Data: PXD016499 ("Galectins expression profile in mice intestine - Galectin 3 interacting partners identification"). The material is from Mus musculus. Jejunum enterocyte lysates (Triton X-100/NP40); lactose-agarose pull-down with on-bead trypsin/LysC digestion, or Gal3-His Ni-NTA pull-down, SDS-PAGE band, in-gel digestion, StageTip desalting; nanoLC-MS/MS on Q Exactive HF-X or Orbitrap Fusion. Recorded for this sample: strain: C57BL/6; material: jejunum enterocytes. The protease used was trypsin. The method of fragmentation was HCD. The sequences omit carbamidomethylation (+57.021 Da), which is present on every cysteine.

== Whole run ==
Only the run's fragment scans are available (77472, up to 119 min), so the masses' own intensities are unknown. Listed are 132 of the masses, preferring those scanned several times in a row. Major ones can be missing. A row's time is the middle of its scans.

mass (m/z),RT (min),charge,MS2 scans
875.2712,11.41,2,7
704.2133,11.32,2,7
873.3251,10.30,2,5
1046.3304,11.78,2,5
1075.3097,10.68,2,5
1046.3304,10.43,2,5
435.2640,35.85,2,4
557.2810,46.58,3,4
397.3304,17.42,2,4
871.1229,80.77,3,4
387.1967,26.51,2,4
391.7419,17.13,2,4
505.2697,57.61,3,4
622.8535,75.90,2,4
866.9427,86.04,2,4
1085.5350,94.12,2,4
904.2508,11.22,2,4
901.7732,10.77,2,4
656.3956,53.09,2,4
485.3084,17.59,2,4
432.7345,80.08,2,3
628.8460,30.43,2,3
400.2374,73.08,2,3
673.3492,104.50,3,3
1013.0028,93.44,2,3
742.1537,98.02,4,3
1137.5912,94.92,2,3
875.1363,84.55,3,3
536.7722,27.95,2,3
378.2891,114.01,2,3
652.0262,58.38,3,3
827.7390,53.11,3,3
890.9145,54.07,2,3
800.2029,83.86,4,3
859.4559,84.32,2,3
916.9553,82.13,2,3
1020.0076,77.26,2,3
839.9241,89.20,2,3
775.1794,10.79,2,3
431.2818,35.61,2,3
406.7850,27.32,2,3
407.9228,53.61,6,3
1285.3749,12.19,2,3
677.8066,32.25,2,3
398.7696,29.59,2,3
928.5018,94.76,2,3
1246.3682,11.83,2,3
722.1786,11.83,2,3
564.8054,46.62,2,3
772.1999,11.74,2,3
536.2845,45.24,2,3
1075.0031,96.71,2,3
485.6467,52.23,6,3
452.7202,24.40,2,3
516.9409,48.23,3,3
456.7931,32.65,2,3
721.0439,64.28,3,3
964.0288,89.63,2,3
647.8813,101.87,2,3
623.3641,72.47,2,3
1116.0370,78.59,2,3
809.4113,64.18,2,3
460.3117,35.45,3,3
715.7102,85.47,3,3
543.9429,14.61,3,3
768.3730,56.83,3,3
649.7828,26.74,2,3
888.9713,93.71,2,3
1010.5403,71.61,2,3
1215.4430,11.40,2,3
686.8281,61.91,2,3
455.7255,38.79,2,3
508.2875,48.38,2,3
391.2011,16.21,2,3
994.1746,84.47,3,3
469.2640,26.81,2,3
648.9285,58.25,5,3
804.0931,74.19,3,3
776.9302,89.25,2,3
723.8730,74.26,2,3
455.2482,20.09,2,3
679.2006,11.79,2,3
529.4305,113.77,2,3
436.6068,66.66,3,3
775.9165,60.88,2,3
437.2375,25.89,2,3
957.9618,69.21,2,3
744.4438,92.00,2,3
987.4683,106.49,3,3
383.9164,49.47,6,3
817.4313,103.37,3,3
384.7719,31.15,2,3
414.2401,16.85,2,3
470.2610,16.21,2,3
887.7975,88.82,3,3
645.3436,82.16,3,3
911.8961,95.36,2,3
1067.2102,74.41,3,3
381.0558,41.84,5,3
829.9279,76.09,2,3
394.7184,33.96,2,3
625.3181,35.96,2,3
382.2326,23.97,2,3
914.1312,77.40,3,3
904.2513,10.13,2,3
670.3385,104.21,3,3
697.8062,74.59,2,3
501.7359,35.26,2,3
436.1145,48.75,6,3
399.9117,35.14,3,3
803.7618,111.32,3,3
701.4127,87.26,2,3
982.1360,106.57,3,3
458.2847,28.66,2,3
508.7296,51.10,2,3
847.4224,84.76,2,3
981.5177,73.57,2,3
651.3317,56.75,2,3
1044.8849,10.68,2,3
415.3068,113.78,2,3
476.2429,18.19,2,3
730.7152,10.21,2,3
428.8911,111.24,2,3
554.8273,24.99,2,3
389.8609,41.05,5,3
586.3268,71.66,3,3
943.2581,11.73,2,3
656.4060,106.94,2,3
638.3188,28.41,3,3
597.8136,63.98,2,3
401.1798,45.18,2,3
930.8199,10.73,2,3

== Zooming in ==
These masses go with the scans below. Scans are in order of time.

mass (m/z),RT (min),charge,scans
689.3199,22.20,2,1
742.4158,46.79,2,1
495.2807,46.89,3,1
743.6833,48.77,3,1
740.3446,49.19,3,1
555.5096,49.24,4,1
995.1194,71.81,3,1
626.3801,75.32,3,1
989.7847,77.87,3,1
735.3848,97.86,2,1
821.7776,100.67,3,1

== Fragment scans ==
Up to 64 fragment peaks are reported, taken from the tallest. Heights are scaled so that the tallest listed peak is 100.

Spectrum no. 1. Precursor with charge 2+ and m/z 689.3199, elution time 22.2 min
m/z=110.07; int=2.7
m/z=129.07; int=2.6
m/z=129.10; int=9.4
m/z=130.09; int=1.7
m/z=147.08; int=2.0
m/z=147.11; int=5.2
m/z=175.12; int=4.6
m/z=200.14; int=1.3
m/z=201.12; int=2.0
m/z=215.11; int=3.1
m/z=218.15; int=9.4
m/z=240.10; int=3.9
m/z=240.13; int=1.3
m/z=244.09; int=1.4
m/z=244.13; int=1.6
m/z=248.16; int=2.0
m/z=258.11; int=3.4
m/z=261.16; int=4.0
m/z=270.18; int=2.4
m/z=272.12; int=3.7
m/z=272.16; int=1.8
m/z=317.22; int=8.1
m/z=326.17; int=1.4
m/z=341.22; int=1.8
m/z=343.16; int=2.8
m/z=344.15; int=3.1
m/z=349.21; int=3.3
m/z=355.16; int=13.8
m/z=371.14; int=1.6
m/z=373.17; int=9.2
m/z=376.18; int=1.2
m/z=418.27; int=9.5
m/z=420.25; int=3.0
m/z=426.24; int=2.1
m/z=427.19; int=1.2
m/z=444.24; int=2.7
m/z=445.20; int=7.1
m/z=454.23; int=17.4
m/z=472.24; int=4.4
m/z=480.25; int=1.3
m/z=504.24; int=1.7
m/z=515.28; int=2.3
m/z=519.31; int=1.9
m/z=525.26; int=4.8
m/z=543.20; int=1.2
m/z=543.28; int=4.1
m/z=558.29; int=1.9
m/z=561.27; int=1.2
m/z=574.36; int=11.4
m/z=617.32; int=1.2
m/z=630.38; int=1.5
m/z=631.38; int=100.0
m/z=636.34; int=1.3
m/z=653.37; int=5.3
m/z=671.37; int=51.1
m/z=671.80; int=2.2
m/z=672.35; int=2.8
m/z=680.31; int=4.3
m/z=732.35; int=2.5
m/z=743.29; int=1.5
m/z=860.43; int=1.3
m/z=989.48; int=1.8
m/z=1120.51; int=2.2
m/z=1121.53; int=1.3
ID: EQMEKDIQDNK, 90%
Fragment ions:
ion	m/z
y(1)+	147.11
y(2)+	261.16
y(3)+	376.18
y(4)+	504.24
y(5)+	617.32
y(6)+	732.35
y(8)+	989.48
y(9)+	1120.51
b(2)+	258.11
y(1)-H2O+	129.10
y(1)-NH3+	130.09
y(2)-NH3+	244.13
b(2)-H2O+	240.10
b(3)-H2O+	371.14
b(6)-H2O+	743.29
precursor-H2O++	680.31

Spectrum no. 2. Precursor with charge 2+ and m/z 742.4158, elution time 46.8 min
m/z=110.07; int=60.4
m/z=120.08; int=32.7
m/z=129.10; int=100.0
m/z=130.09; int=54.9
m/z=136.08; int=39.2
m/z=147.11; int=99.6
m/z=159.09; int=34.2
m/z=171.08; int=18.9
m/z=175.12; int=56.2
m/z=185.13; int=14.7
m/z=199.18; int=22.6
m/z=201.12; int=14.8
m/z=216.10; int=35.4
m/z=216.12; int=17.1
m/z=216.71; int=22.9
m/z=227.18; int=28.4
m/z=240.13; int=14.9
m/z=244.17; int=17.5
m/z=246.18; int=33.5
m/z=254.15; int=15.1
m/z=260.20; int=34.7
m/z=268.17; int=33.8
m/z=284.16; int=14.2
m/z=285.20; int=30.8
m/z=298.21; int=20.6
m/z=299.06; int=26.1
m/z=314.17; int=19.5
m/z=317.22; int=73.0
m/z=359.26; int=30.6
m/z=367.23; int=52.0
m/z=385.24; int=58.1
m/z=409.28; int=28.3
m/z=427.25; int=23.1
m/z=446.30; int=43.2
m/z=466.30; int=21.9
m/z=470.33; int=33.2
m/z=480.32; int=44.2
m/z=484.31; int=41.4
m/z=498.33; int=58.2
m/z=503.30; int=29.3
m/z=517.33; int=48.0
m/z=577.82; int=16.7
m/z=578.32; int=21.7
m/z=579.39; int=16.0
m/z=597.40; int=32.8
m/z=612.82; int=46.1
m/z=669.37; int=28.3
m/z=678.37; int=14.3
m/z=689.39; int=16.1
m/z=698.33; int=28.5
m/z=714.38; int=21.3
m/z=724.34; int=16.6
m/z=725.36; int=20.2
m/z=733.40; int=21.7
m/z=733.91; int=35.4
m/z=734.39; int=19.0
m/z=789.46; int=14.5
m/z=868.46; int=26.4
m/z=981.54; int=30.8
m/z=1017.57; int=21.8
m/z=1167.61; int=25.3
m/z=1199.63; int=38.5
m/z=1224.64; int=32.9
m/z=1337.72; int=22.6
ID: KRPEEVELWGLK, 99%
Fragment ions:
ion	m/z
y(1)+	147.11
y(2)+	260.20
y(3)+	317.22
y(4)+	503.30
y(10)+	1199.63
y(11)++	678.37
b(2)+	285.20
b(7)+	868.46
b(8)+	981.54
b(9)+	1167.61
b(10)+	1224.64
b(10)++	612.82
b(11)+	1337.72
b(11)++	669.37
y(1)-H2O+	129.10
y(1)-NH3+	130.09
b(2)-NH3+	268.17
immonium W	159.09

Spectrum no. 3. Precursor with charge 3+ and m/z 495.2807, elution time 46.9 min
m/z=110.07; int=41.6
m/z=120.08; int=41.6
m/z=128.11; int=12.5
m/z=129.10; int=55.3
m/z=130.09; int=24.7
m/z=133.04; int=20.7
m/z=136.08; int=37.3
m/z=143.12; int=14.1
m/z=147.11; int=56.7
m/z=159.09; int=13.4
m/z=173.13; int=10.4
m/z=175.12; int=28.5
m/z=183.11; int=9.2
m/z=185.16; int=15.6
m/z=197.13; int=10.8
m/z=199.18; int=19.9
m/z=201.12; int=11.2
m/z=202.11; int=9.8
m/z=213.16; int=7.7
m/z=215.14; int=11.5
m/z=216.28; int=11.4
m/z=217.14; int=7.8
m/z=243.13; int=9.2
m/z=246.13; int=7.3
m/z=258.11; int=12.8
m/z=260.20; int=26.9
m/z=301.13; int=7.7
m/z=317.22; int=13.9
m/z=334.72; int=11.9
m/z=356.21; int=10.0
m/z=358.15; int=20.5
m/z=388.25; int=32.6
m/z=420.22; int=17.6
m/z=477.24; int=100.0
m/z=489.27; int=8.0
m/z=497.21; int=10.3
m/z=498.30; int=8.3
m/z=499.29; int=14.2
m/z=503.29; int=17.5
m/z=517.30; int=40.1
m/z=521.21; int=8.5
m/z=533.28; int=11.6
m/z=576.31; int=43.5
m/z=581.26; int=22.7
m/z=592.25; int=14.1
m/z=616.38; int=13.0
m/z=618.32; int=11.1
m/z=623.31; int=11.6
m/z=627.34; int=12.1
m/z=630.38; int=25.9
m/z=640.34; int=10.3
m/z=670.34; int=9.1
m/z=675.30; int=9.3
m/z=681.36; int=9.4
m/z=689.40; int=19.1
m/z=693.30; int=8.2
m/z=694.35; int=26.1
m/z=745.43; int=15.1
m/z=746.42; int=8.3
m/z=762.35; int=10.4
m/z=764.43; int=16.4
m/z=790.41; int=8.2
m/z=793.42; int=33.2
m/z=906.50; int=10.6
Same neutral mass as scan 2, in a different charge state and at about the same time. Shared peaks include that scan's y(1)+, y(2)+, y(3)+ and y(4)+.
ID: KRPEEVELWGLK, 99%
Fragment ions:
ion	m/z
y(1)+	147.11
y(2)+	260.20
y(3)+	317.22
y(4)+	503.29
y(5)+	616.38
y(6)+	745.43
b(5)+	640.34
y(1)-H2O+	129.10
y(1)-NH3+	130.09
b(5)-NH3+	623.31
precursor-H2O+++	489.27
immonium W	159.09
Looks chimeric with: SQIHDIVLVGGSTR (3+), giving y(1)+ 175.12, y(4)+ 420.22, y(5)+ 477.24, y(6)+ 576.31, b(5)+ 581.26, y(7)+ 689.40, b(6)+ 694.35, b(7)+ 793.42, b(8)+ 906.50

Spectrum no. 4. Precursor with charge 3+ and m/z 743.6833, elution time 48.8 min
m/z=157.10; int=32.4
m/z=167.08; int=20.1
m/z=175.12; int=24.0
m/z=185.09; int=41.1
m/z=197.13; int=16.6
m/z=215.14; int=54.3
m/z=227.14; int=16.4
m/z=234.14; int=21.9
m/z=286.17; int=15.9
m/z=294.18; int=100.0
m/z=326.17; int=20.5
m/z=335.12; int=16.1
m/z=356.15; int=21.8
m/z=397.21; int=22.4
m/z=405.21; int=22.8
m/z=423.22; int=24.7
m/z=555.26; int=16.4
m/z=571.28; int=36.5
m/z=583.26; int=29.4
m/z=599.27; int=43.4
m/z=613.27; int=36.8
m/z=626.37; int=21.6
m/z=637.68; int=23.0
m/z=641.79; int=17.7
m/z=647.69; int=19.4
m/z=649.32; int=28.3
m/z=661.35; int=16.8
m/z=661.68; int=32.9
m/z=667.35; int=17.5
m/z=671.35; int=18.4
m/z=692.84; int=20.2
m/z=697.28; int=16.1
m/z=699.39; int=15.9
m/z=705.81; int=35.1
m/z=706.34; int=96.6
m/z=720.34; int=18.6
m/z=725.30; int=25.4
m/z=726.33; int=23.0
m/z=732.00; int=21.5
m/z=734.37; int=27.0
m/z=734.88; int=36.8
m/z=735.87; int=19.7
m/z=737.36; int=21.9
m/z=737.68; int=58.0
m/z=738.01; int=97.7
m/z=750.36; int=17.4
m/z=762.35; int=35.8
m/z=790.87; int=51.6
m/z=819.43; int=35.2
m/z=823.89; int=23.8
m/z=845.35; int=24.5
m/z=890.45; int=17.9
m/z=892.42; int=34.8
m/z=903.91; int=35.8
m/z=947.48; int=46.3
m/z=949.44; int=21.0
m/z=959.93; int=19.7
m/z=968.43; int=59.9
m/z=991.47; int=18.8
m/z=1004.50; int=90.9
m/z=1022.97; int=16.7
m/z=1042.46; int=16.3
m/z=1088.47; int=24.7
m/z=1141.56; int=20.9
ID: [Delta:H(2)C(2)]-ASFNHFDKDHGGALGPEEFK, 80%
Fragment ions:
ion	m/z
y(2)+	294.18
y(3)+	423.22
y(5)+	649.32
y(6)+	706.34
y(7)+	819.43
y(8)+	890.45
y(9)+	947.48
y(10)+	1004.50
y(11)+	1141.56
y(11)++	571.28
y(13)++	692.84
y(14)++	750.36
y(15)++	823.89
y(16)++	892.42
y(17)++	949.44
y(18)++	1022.97
b(2)+	185.09
b(5)+	583.26
b(7)+	845.35
b(9)+	1088.47
b(10)++	613.27
b(11)++	641.79
b(13)++	705.81
b(14)++	762.35
b(15)++	790.87
b(17)++	903.91
b(18)++	968.43
y(3)-H2O+	405.21
b(2)-H2O+	167.08
b(18)-NH3++	959.93
a(2)+	157.10
a(5)+	555.26
precursor-H2O+++	737.68
precursor-NH3+++	738.01
PEE internal	356.15
LGPE internal	397.21

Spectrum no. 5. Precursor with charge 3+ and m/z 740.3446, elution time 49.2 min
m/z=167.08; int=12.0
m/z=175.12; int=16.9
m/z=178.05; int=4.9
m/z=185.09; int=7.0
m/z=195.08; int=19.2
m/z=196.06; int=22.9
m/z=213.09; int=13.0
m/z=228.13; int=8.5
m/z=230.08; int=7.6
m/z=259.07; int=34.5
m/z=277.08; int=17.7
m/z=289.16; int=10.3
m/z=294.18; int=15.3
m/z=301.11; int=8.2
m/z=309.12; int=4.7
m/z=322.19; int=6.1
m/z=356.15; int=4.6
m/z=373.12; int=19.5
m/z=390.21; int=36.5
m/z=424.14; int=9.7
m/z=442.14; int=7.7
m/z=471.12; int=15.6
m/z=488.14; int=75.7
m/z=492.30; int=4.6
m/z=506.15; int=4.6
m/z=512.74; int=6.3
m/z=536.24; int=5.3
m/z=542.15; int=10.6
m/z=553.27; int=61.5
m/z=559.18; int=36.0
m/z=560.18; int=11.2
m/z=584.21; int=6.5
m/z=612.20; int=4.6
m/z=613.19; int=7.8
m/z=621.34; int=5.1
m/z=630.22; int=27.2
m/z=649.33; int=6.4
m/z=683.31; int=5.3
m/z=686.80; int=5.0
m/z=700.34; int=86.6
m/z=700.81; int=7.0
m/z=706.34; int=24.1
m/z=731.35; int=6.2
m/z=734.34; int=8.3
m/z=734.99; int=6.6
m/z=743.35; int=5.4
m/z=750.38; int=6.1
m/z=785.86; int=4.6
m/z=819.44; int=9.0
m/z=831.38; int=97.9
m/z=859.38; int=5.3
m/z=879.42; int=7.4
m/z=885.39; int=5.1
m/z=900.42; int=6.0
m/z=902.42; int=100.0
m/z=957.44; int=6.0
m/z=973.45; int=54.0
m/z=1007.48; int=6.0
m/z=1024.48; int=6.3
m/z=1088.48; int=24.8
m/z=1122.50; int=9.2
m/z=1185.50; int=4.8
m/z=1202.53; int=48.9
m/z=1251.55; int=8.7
ID: ASFNHFDKDH[Oxidation]GGALGPEEFK, 20% / ASFNH[Oxidation]FDKDHGGALGPEEFK, 20%
Fragment ions, taking the likeliest candidate:
ion	m/z
y(2)+	294.18
y(5)+	649.33
y(6)+	706.34
y(7)+	819.44
y(16)++	900.42
y(17)++	957.44
b(13)++	700.81
b(15)++	785.86
precursor-H2O+++	734.34

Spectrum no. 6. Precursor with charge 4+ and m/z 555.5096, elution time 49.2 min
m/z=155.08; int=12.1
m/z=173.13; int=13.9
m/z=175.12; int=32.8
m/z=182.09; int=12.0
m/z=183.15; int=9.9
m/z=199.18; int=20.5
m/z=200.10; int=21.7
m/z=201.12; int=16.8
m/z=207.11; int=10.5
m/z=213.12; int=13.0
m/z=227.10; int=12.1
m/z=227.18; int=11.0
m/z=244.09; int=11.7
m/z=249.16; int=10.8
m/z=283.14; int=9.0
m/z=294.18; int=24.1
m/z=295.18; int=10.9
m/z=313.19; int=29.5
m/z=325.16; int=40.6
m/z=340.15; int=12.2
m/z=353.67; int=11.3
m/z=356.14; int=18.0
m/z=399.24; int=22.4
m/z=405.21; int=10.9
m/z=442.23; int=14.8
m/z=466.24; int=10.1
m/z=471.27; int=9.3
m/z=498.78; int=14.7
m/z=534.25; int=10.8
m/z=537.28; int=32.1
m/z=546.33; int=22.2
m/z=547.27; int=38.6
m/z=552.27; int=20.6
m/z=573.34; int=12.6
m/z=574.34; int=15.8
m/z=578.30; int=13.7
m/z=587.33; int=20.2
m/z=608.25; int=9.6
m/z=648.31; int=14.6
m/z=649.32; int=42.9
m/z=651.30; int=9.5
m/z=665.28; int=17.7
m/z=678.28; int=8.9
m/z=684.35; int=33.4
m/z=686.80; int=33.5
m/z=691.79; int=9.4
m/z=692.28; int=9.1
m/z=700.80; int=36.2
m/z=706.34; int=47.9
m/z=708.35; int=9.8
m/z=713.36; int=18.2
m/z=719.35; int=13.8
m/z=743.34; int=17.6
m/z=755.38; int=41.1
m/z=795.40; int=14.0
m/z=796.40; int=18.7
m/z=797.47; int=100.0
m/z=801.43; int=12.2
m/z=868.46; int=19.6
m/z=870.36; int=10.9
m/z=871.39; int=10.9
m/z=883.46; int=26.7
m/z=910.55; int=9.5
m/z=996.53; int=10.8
ID: ASFNHFDKDH[Oxidation]GGALGPEEFK, 20% / ASFNH[Oxidation]FDKDHGGALGPEEFK, 20%
Fragment ions, taking the likeliest candidate:
ion	m/z
y(2)+	294.18
y(4)+	552.27
y(5)+	649.32
y(5)++	325.16
y(6)+	706.34
y(6)++	353.67
b(10)++	608.25
b(12)++	665.28
b(13)++	700.80
y(3)-H2O+	405.21
y(4)-H2O+	534.25
b(13)-H2O++	691.79
b(13)-NH3++	692.28
PEE internal	356.14

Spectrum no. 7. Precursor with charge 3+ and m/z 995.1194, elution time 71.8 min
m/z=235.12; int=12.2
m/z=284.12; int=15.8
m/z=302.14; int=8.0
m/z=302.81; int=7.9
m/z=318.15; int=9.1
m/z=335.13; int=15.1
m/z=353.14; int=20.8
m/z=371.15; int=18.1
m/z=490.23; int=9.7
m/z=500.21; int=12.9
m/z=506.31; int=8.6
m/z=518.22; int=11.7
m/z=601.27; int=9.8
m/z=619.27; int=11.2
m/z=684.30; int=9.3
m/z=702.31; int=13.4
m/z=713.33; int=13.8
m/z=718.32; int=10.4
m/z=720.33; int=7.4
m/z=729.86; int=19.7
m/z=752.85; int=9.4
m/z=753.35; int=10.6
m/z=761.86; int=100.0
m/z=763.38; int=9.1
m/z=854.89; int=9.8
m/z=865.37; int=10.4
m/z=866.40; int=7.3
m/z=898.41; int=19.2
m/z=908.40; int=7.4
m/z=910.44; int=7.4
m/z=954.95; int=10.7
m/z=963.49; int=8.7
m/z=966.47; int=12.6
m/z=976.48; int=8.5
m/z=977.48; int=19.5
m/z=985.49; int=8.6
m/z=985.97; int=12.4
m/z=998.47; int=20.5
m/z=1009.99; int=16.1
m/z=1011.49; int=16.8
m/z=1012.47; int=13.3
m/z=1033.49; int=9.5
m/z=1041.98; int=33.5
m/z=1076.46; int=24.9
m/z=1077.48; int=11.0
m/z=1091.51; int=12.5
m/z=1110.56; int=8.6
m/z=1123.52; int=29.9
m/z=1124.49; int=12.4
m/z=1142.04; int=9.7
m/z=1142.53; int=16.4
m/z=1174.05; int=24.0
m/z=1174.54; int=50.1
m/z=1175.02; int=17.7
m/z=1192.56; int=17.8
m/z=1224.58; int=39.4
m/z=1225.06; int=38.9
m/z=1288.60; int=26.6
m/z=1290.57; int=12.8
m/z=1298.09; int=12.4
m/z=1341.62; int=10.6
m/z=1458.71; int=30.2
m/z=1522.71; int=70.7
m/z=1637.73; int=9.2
ID: EATSFTTYSSLSADPHNYTM[Oxidation]QEFALR, 99%
Fragment ions:
ion	m/z
y(4)+	506.31
y(7)+	910.44
y(8)+	1011.49
y(9)+	1174.54
y(10)+	1288.60
y(11)++	713.33
y(12)+	1522.71
y(12)++	761.86
y(13)+	1637.73
y(14)++	854.89
y(15)++	898.41
y(16)++	954.95
y(17)++	998.47
y(18)++	1041.98
y(19)++	1123.52
y(20)++	1174.05
y(21)++	1224.58
y(22)++	1298.09
y(23)++	1341.62
b(3)+	302.14
b(21)++	1175.02
y(9)-CH4SO+	1110.56
y(12)-CH4SO+	1458.71
y(12)-CH4SO++	729.86
y(12)-H2O++	752.85
y(12)-NH3++	753.35
y(17)-CH4SO++	966.47
y(18)-CH4SO++	1009.99
y(19)-CH4SO++	1091.51
y(20)-CH4SO++	1142.04
y(21)-CH4SO++	1192.56
b(3)-H2O+	284.12
b(4)-H2O+	371.15
b(5)-H2O+	518.22
b(6)-H2O+	619.27
b(7)-H2O+	720.33
PH internal	235.12

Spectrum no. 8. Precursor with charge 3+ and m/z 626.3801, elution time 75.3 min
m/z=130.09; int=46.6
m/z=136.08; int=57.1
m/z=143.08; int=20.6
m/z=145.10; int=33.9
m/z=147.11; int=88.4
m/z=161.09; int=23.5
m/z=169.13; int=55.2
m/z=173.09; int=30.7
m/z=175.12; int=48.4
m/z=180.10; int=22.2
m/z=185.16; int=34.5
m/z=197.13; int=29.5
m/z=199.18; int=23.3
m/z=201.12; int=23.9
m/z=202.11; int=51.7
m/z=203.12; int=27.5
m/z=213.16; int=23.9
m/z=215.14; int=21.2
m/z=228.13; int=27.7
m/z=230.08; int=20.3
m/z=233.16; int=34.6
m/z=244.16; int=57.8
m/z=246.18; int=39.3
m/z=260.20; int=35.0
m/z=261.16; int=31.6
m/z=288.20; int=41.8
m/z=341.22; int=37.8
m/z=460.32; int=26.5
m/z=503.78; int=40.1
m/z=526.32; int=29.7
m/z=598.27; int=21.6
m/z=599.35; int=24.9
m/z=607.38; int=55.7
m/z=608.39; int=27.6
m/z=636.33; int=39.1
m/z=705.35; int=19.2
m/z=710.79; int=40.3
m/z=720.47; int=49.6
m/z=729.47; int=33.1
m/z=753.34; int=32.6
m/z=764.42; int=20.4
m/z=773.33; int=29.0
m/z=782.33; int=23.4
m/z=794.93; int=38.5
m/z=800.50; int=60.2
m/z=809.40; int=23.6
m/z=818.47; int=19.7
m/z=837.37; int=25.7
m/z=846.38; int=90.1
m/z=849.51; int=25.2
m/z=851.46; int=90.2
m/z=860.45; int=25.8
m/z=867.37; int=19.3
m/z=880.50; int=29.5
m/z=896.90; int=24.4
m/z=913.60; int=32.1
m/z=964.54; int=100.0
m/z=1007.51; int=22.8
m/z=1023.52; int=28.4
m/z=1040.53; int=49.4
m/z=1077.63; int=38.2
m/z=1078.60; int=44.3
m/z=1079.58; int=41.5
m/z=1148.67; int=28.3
ID: KFLLNLAIISKFNEVK, 99%
Fragment ions:
ion	m/z
y(1)+	147.11
y(2)+	246.18
y(5)+	636.33
y(6)+	764.42
y(7)+	851.46
y(8)+	964.54
y(9)+	1077.63
y(10)+	1148.67
b(6)+	729.47
b(7)+	800.50
b(8)+	913.60
y(1)-NH3+	130.09
b(5)-NH3+	599.35
LLN internal	341.22
Looks chimeric with: ATNDEIFSILK (2+), giving b(2)+ 173.09, y(2)+ 260.20, y(4)+ 460.32, y(5)+ 607.38, y(6)+ 720.47, y(7)+ 849.51

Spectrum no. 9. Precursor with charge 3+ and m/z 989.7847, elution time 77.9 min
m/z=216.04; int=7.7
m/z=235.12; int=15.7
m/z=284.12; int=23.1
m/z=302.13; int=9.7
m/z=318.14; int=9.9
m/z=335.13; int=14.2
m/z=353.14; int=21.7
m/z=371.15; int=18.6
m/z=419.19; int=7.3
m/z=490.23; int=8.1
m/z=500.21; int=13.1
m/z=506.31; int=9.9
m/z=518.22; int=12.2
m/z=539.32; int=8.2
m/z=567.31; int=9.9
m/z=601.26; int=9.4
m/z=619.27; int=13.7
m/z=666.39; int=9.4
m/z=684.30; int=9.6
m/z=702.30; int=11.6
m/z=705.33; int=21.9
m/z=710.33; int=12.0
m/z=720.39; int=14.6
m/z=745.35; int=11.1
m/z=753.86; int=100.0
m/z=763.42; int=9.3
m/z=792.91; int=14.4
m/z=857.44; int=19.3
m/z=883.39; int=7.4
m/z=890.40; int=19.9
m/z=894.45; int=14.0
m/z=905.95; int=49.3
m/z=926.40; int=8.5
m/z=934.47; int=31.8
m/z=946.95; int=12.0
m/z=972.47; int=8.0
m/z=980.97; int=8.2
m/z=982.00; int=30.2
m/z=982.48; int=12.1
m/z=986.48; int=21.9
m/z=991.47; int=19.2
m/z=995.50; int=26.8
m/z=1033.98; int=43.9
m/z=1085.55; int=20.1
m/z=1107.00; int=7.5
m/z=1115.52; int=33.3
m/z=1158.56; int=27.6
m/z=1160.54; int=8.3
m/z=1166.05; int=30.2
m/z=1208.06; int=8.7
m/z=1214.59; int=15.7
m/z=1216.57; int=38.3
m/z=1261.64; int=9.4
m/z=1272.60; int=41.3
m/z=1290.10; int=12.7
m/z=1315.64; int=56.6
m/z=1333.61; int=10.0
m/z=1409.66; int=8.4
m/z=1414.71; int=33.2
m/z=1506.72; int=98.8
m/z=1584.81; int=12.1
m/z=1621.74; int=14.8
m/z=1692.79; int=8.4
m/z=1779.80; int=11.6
Relative to scan 7, the neutral mass is about 16.00 Da lighter. Recurring here: that scan's b(3)+ and y(4)+. Moved by the same mass, divided by the ion's charge: scan 7's y(7)+ to 894.45, y(8)+ to 995.50, y(9)+ to 1158.56, y(10)+ to 1272.60, y(11)++ to 705.33.
ID: EATSFTTYSSLSADPHNYTMQEFALR, 99%
Fragment ions:
ion	m/z
y(4)+	506.31
y(6)+	763.42
y(7)+	894.45
y(8)+	995.50
y(9)+	1158.56
y(10)+	1272.60
y(11)+	1409.66
y(11)++	705.33
y(12)+	1506.72
y(12)++	753.86
y(13)+	1621.74
y(14)+	1692.79
y(15)+	1779.80
y(15)++	890.40
y(16)++	946.95
y(18)++	1033.98
y(19)++	1115.52
y(20)++	1166.05
y(21)++	1216.57
y(22)++	1290.10
y(23)++	1333.61
b(3)+	302.13
y(12)-NH3++	745.35
y(19)-NH3++	1107.00
y(21)-NH3++	1208.06
b(3)-H2O+	284.12
b(4)-H2O+	371.15
b(5)-H2O+	518.22
b(6)-H2O+	619.27
b(8)-H2O+	883.39
PH internal	235.12

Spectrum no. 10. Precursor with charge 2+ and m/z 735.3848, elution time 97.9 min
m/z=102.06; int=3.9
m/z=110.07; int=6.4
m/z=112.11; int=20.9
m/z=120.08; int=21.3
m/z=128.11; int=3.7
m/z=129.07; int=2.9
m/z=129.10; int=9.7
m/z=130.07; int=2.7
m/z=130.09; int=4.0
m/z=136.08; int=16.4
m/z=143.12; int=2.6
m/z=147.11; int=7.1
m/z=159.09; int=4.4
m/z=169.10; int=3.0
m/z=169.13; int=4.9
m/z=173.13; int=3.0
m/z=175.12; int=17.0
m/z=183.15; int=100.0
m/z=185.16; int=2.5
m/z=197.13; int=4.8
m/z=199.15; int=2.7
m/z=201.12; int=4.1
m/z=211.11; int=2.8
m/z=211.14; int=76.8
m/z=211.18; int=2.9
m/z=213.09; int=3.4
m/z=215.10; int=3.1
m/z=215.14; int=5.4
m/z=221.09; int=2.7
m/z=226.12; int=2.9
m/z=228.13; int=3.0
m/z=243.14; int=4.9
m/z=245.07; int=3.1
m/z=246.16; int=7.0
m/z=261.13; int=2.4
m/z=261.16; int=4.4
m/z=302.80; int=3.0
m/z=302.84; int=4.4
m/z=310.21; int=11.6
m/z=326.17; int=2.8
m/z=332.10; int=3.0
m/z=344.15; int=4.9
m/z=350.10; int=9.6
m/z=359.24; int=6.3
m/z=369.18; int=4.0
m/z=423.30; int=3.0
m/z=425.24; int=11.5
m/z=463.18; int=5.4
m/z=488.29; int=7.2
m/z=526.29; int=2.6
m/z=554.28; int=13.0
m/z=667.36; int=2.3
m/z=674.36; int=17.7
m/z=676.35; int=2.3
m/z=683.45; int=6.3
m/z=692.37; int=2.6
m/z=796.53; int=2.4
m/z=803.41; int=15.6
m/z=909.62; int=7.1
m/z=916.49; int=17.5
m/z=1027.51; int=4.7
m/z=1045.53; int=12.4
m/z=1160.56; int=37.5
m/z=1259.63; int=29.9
ID: [Delta:H(2)C(2)]-ALVDELEWEIAR, 85%
Fragment ions:
ion	m/z
y(1)+	175.12
y(2)+	246.16
y(3)+	359.24
y(4)+	488.29
y(5)+	674.36
y(6)+	803.41
y(7)+	916.49
y(8)+	1045.53
y(9)+	1160.56
y(10)+	1259.63
b(2)+	211.14
b(3)+	310.21
b(4)+	425.24
b(5)+	554.28
b(6)+	667.36
y(8)-H2O+	1027.51
a(2)+	183.15
a(5)+	526.29
VD internal	215.10
EL-CO internal	215.14
EL internal	243.14
DE internal	245.07
VDE internal	344.15
immonium E	102.06
immonium W	159.09

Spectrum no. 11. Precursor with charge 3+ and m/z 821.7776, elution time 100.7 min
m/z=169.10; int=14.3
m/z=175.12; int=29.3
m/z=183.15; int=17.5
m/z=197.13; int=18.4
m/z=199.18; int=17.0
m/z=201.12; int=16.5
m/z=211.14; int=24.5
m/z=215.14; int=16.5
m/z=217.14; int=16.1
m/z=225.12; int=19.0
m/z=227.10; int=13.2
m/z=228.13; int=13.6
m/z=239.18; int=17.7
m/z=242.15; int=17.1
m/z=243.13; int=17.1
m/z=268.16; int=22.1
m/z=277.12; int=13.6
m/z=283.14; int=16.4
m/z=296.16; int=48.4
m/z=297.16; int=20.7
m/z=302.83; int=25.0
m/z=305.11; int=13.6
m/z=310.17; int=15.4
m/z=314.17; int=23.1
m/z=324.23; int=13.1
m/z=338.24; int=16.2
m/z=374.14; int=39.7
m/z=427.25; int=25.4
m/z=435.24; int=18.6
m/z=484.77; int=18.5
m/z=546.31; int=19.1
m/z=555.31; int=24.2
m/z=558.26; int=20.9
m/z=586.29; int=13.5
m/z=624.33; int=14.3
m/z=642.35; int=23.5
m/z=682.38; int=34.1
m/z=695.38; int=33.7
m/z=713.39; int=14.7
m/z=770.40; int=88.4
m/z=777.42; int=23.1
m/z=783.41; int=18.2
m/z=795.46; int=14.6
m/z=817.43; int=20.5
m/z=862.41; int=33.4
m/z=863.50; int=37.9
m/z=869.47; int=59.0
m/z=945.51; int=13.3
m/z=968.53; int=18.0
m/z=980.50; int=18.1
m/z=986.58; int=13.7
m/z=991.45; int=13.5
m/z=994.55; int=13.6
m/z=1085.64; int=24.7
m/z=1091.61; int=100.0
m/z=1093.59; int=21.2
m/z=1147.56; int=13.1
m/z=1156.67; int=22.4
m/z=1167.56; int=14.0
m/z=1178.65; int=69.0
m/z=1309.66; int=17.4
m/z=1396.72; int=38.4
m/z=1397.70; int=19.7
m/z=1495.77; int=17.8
ID: [Acetyl]-ISALQSAGVVVSMSPAQLGTTIYK, 85%
Fragment ions:
ion	m/z
y(2)+	310.17
y(6)+	682.38
y(7)+	795.46
y(9)+	994.55
y(10)+	1091.61
y(10)++	546.31
y(11)+	1178.65
y(12)+	1309.66
y(13)+	1396.72
y(14)+	1495.77
b(2)+	243.13
b(3)+	314.17
b(4)+	427.25
b(5)+	555.31
b(6)+	642.35
b(7)+	713.39
b(8)+	770.40
b(9)+	869.47
b(10)+	968.53
b(2)-H2O+	225.12
b(3)-H2O+	296.16
b(6)-H2O+	624.33
b(7)-H2O+	695.38
a(2)+	215.14
PA internal	169.10
AGV internal	228.13
LQ internal	242.15
PAQ internal	297.16

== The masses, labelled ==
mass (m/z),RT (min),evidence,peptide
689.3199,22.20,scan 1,EQMEKDIQDNK
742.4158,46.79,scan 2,KRPEEVELWGLK
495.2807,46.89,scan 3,KRPEEVELWGLK
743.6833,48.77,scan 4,[Delta:H(2)C(2)]-ASFNHFDKDHGGALGPEEFK (uncertain)
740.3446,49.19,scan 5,ASFNHFDKDH[Oxidation]GGALGPEEFK (only a guess)
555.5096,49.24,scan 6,ASFNHFDKDH[Oxidation]GGALGPEEFK (only a guess)
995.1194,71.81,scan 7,EATSFTTYSSLSADPHNYTM[Oxidation]QEFALR
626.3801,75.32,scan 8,KFLLNLAIISKFNEVK
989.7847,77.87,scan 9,EATSFTTYSSLSADPHNYTMQEFALR
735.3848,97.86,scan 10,[Delta:H(2)C(2)]-ALVDELEWEIAR
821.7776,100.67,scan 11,[Acetyl]-ISALQSAGVVVSMSPAQLGTTIYK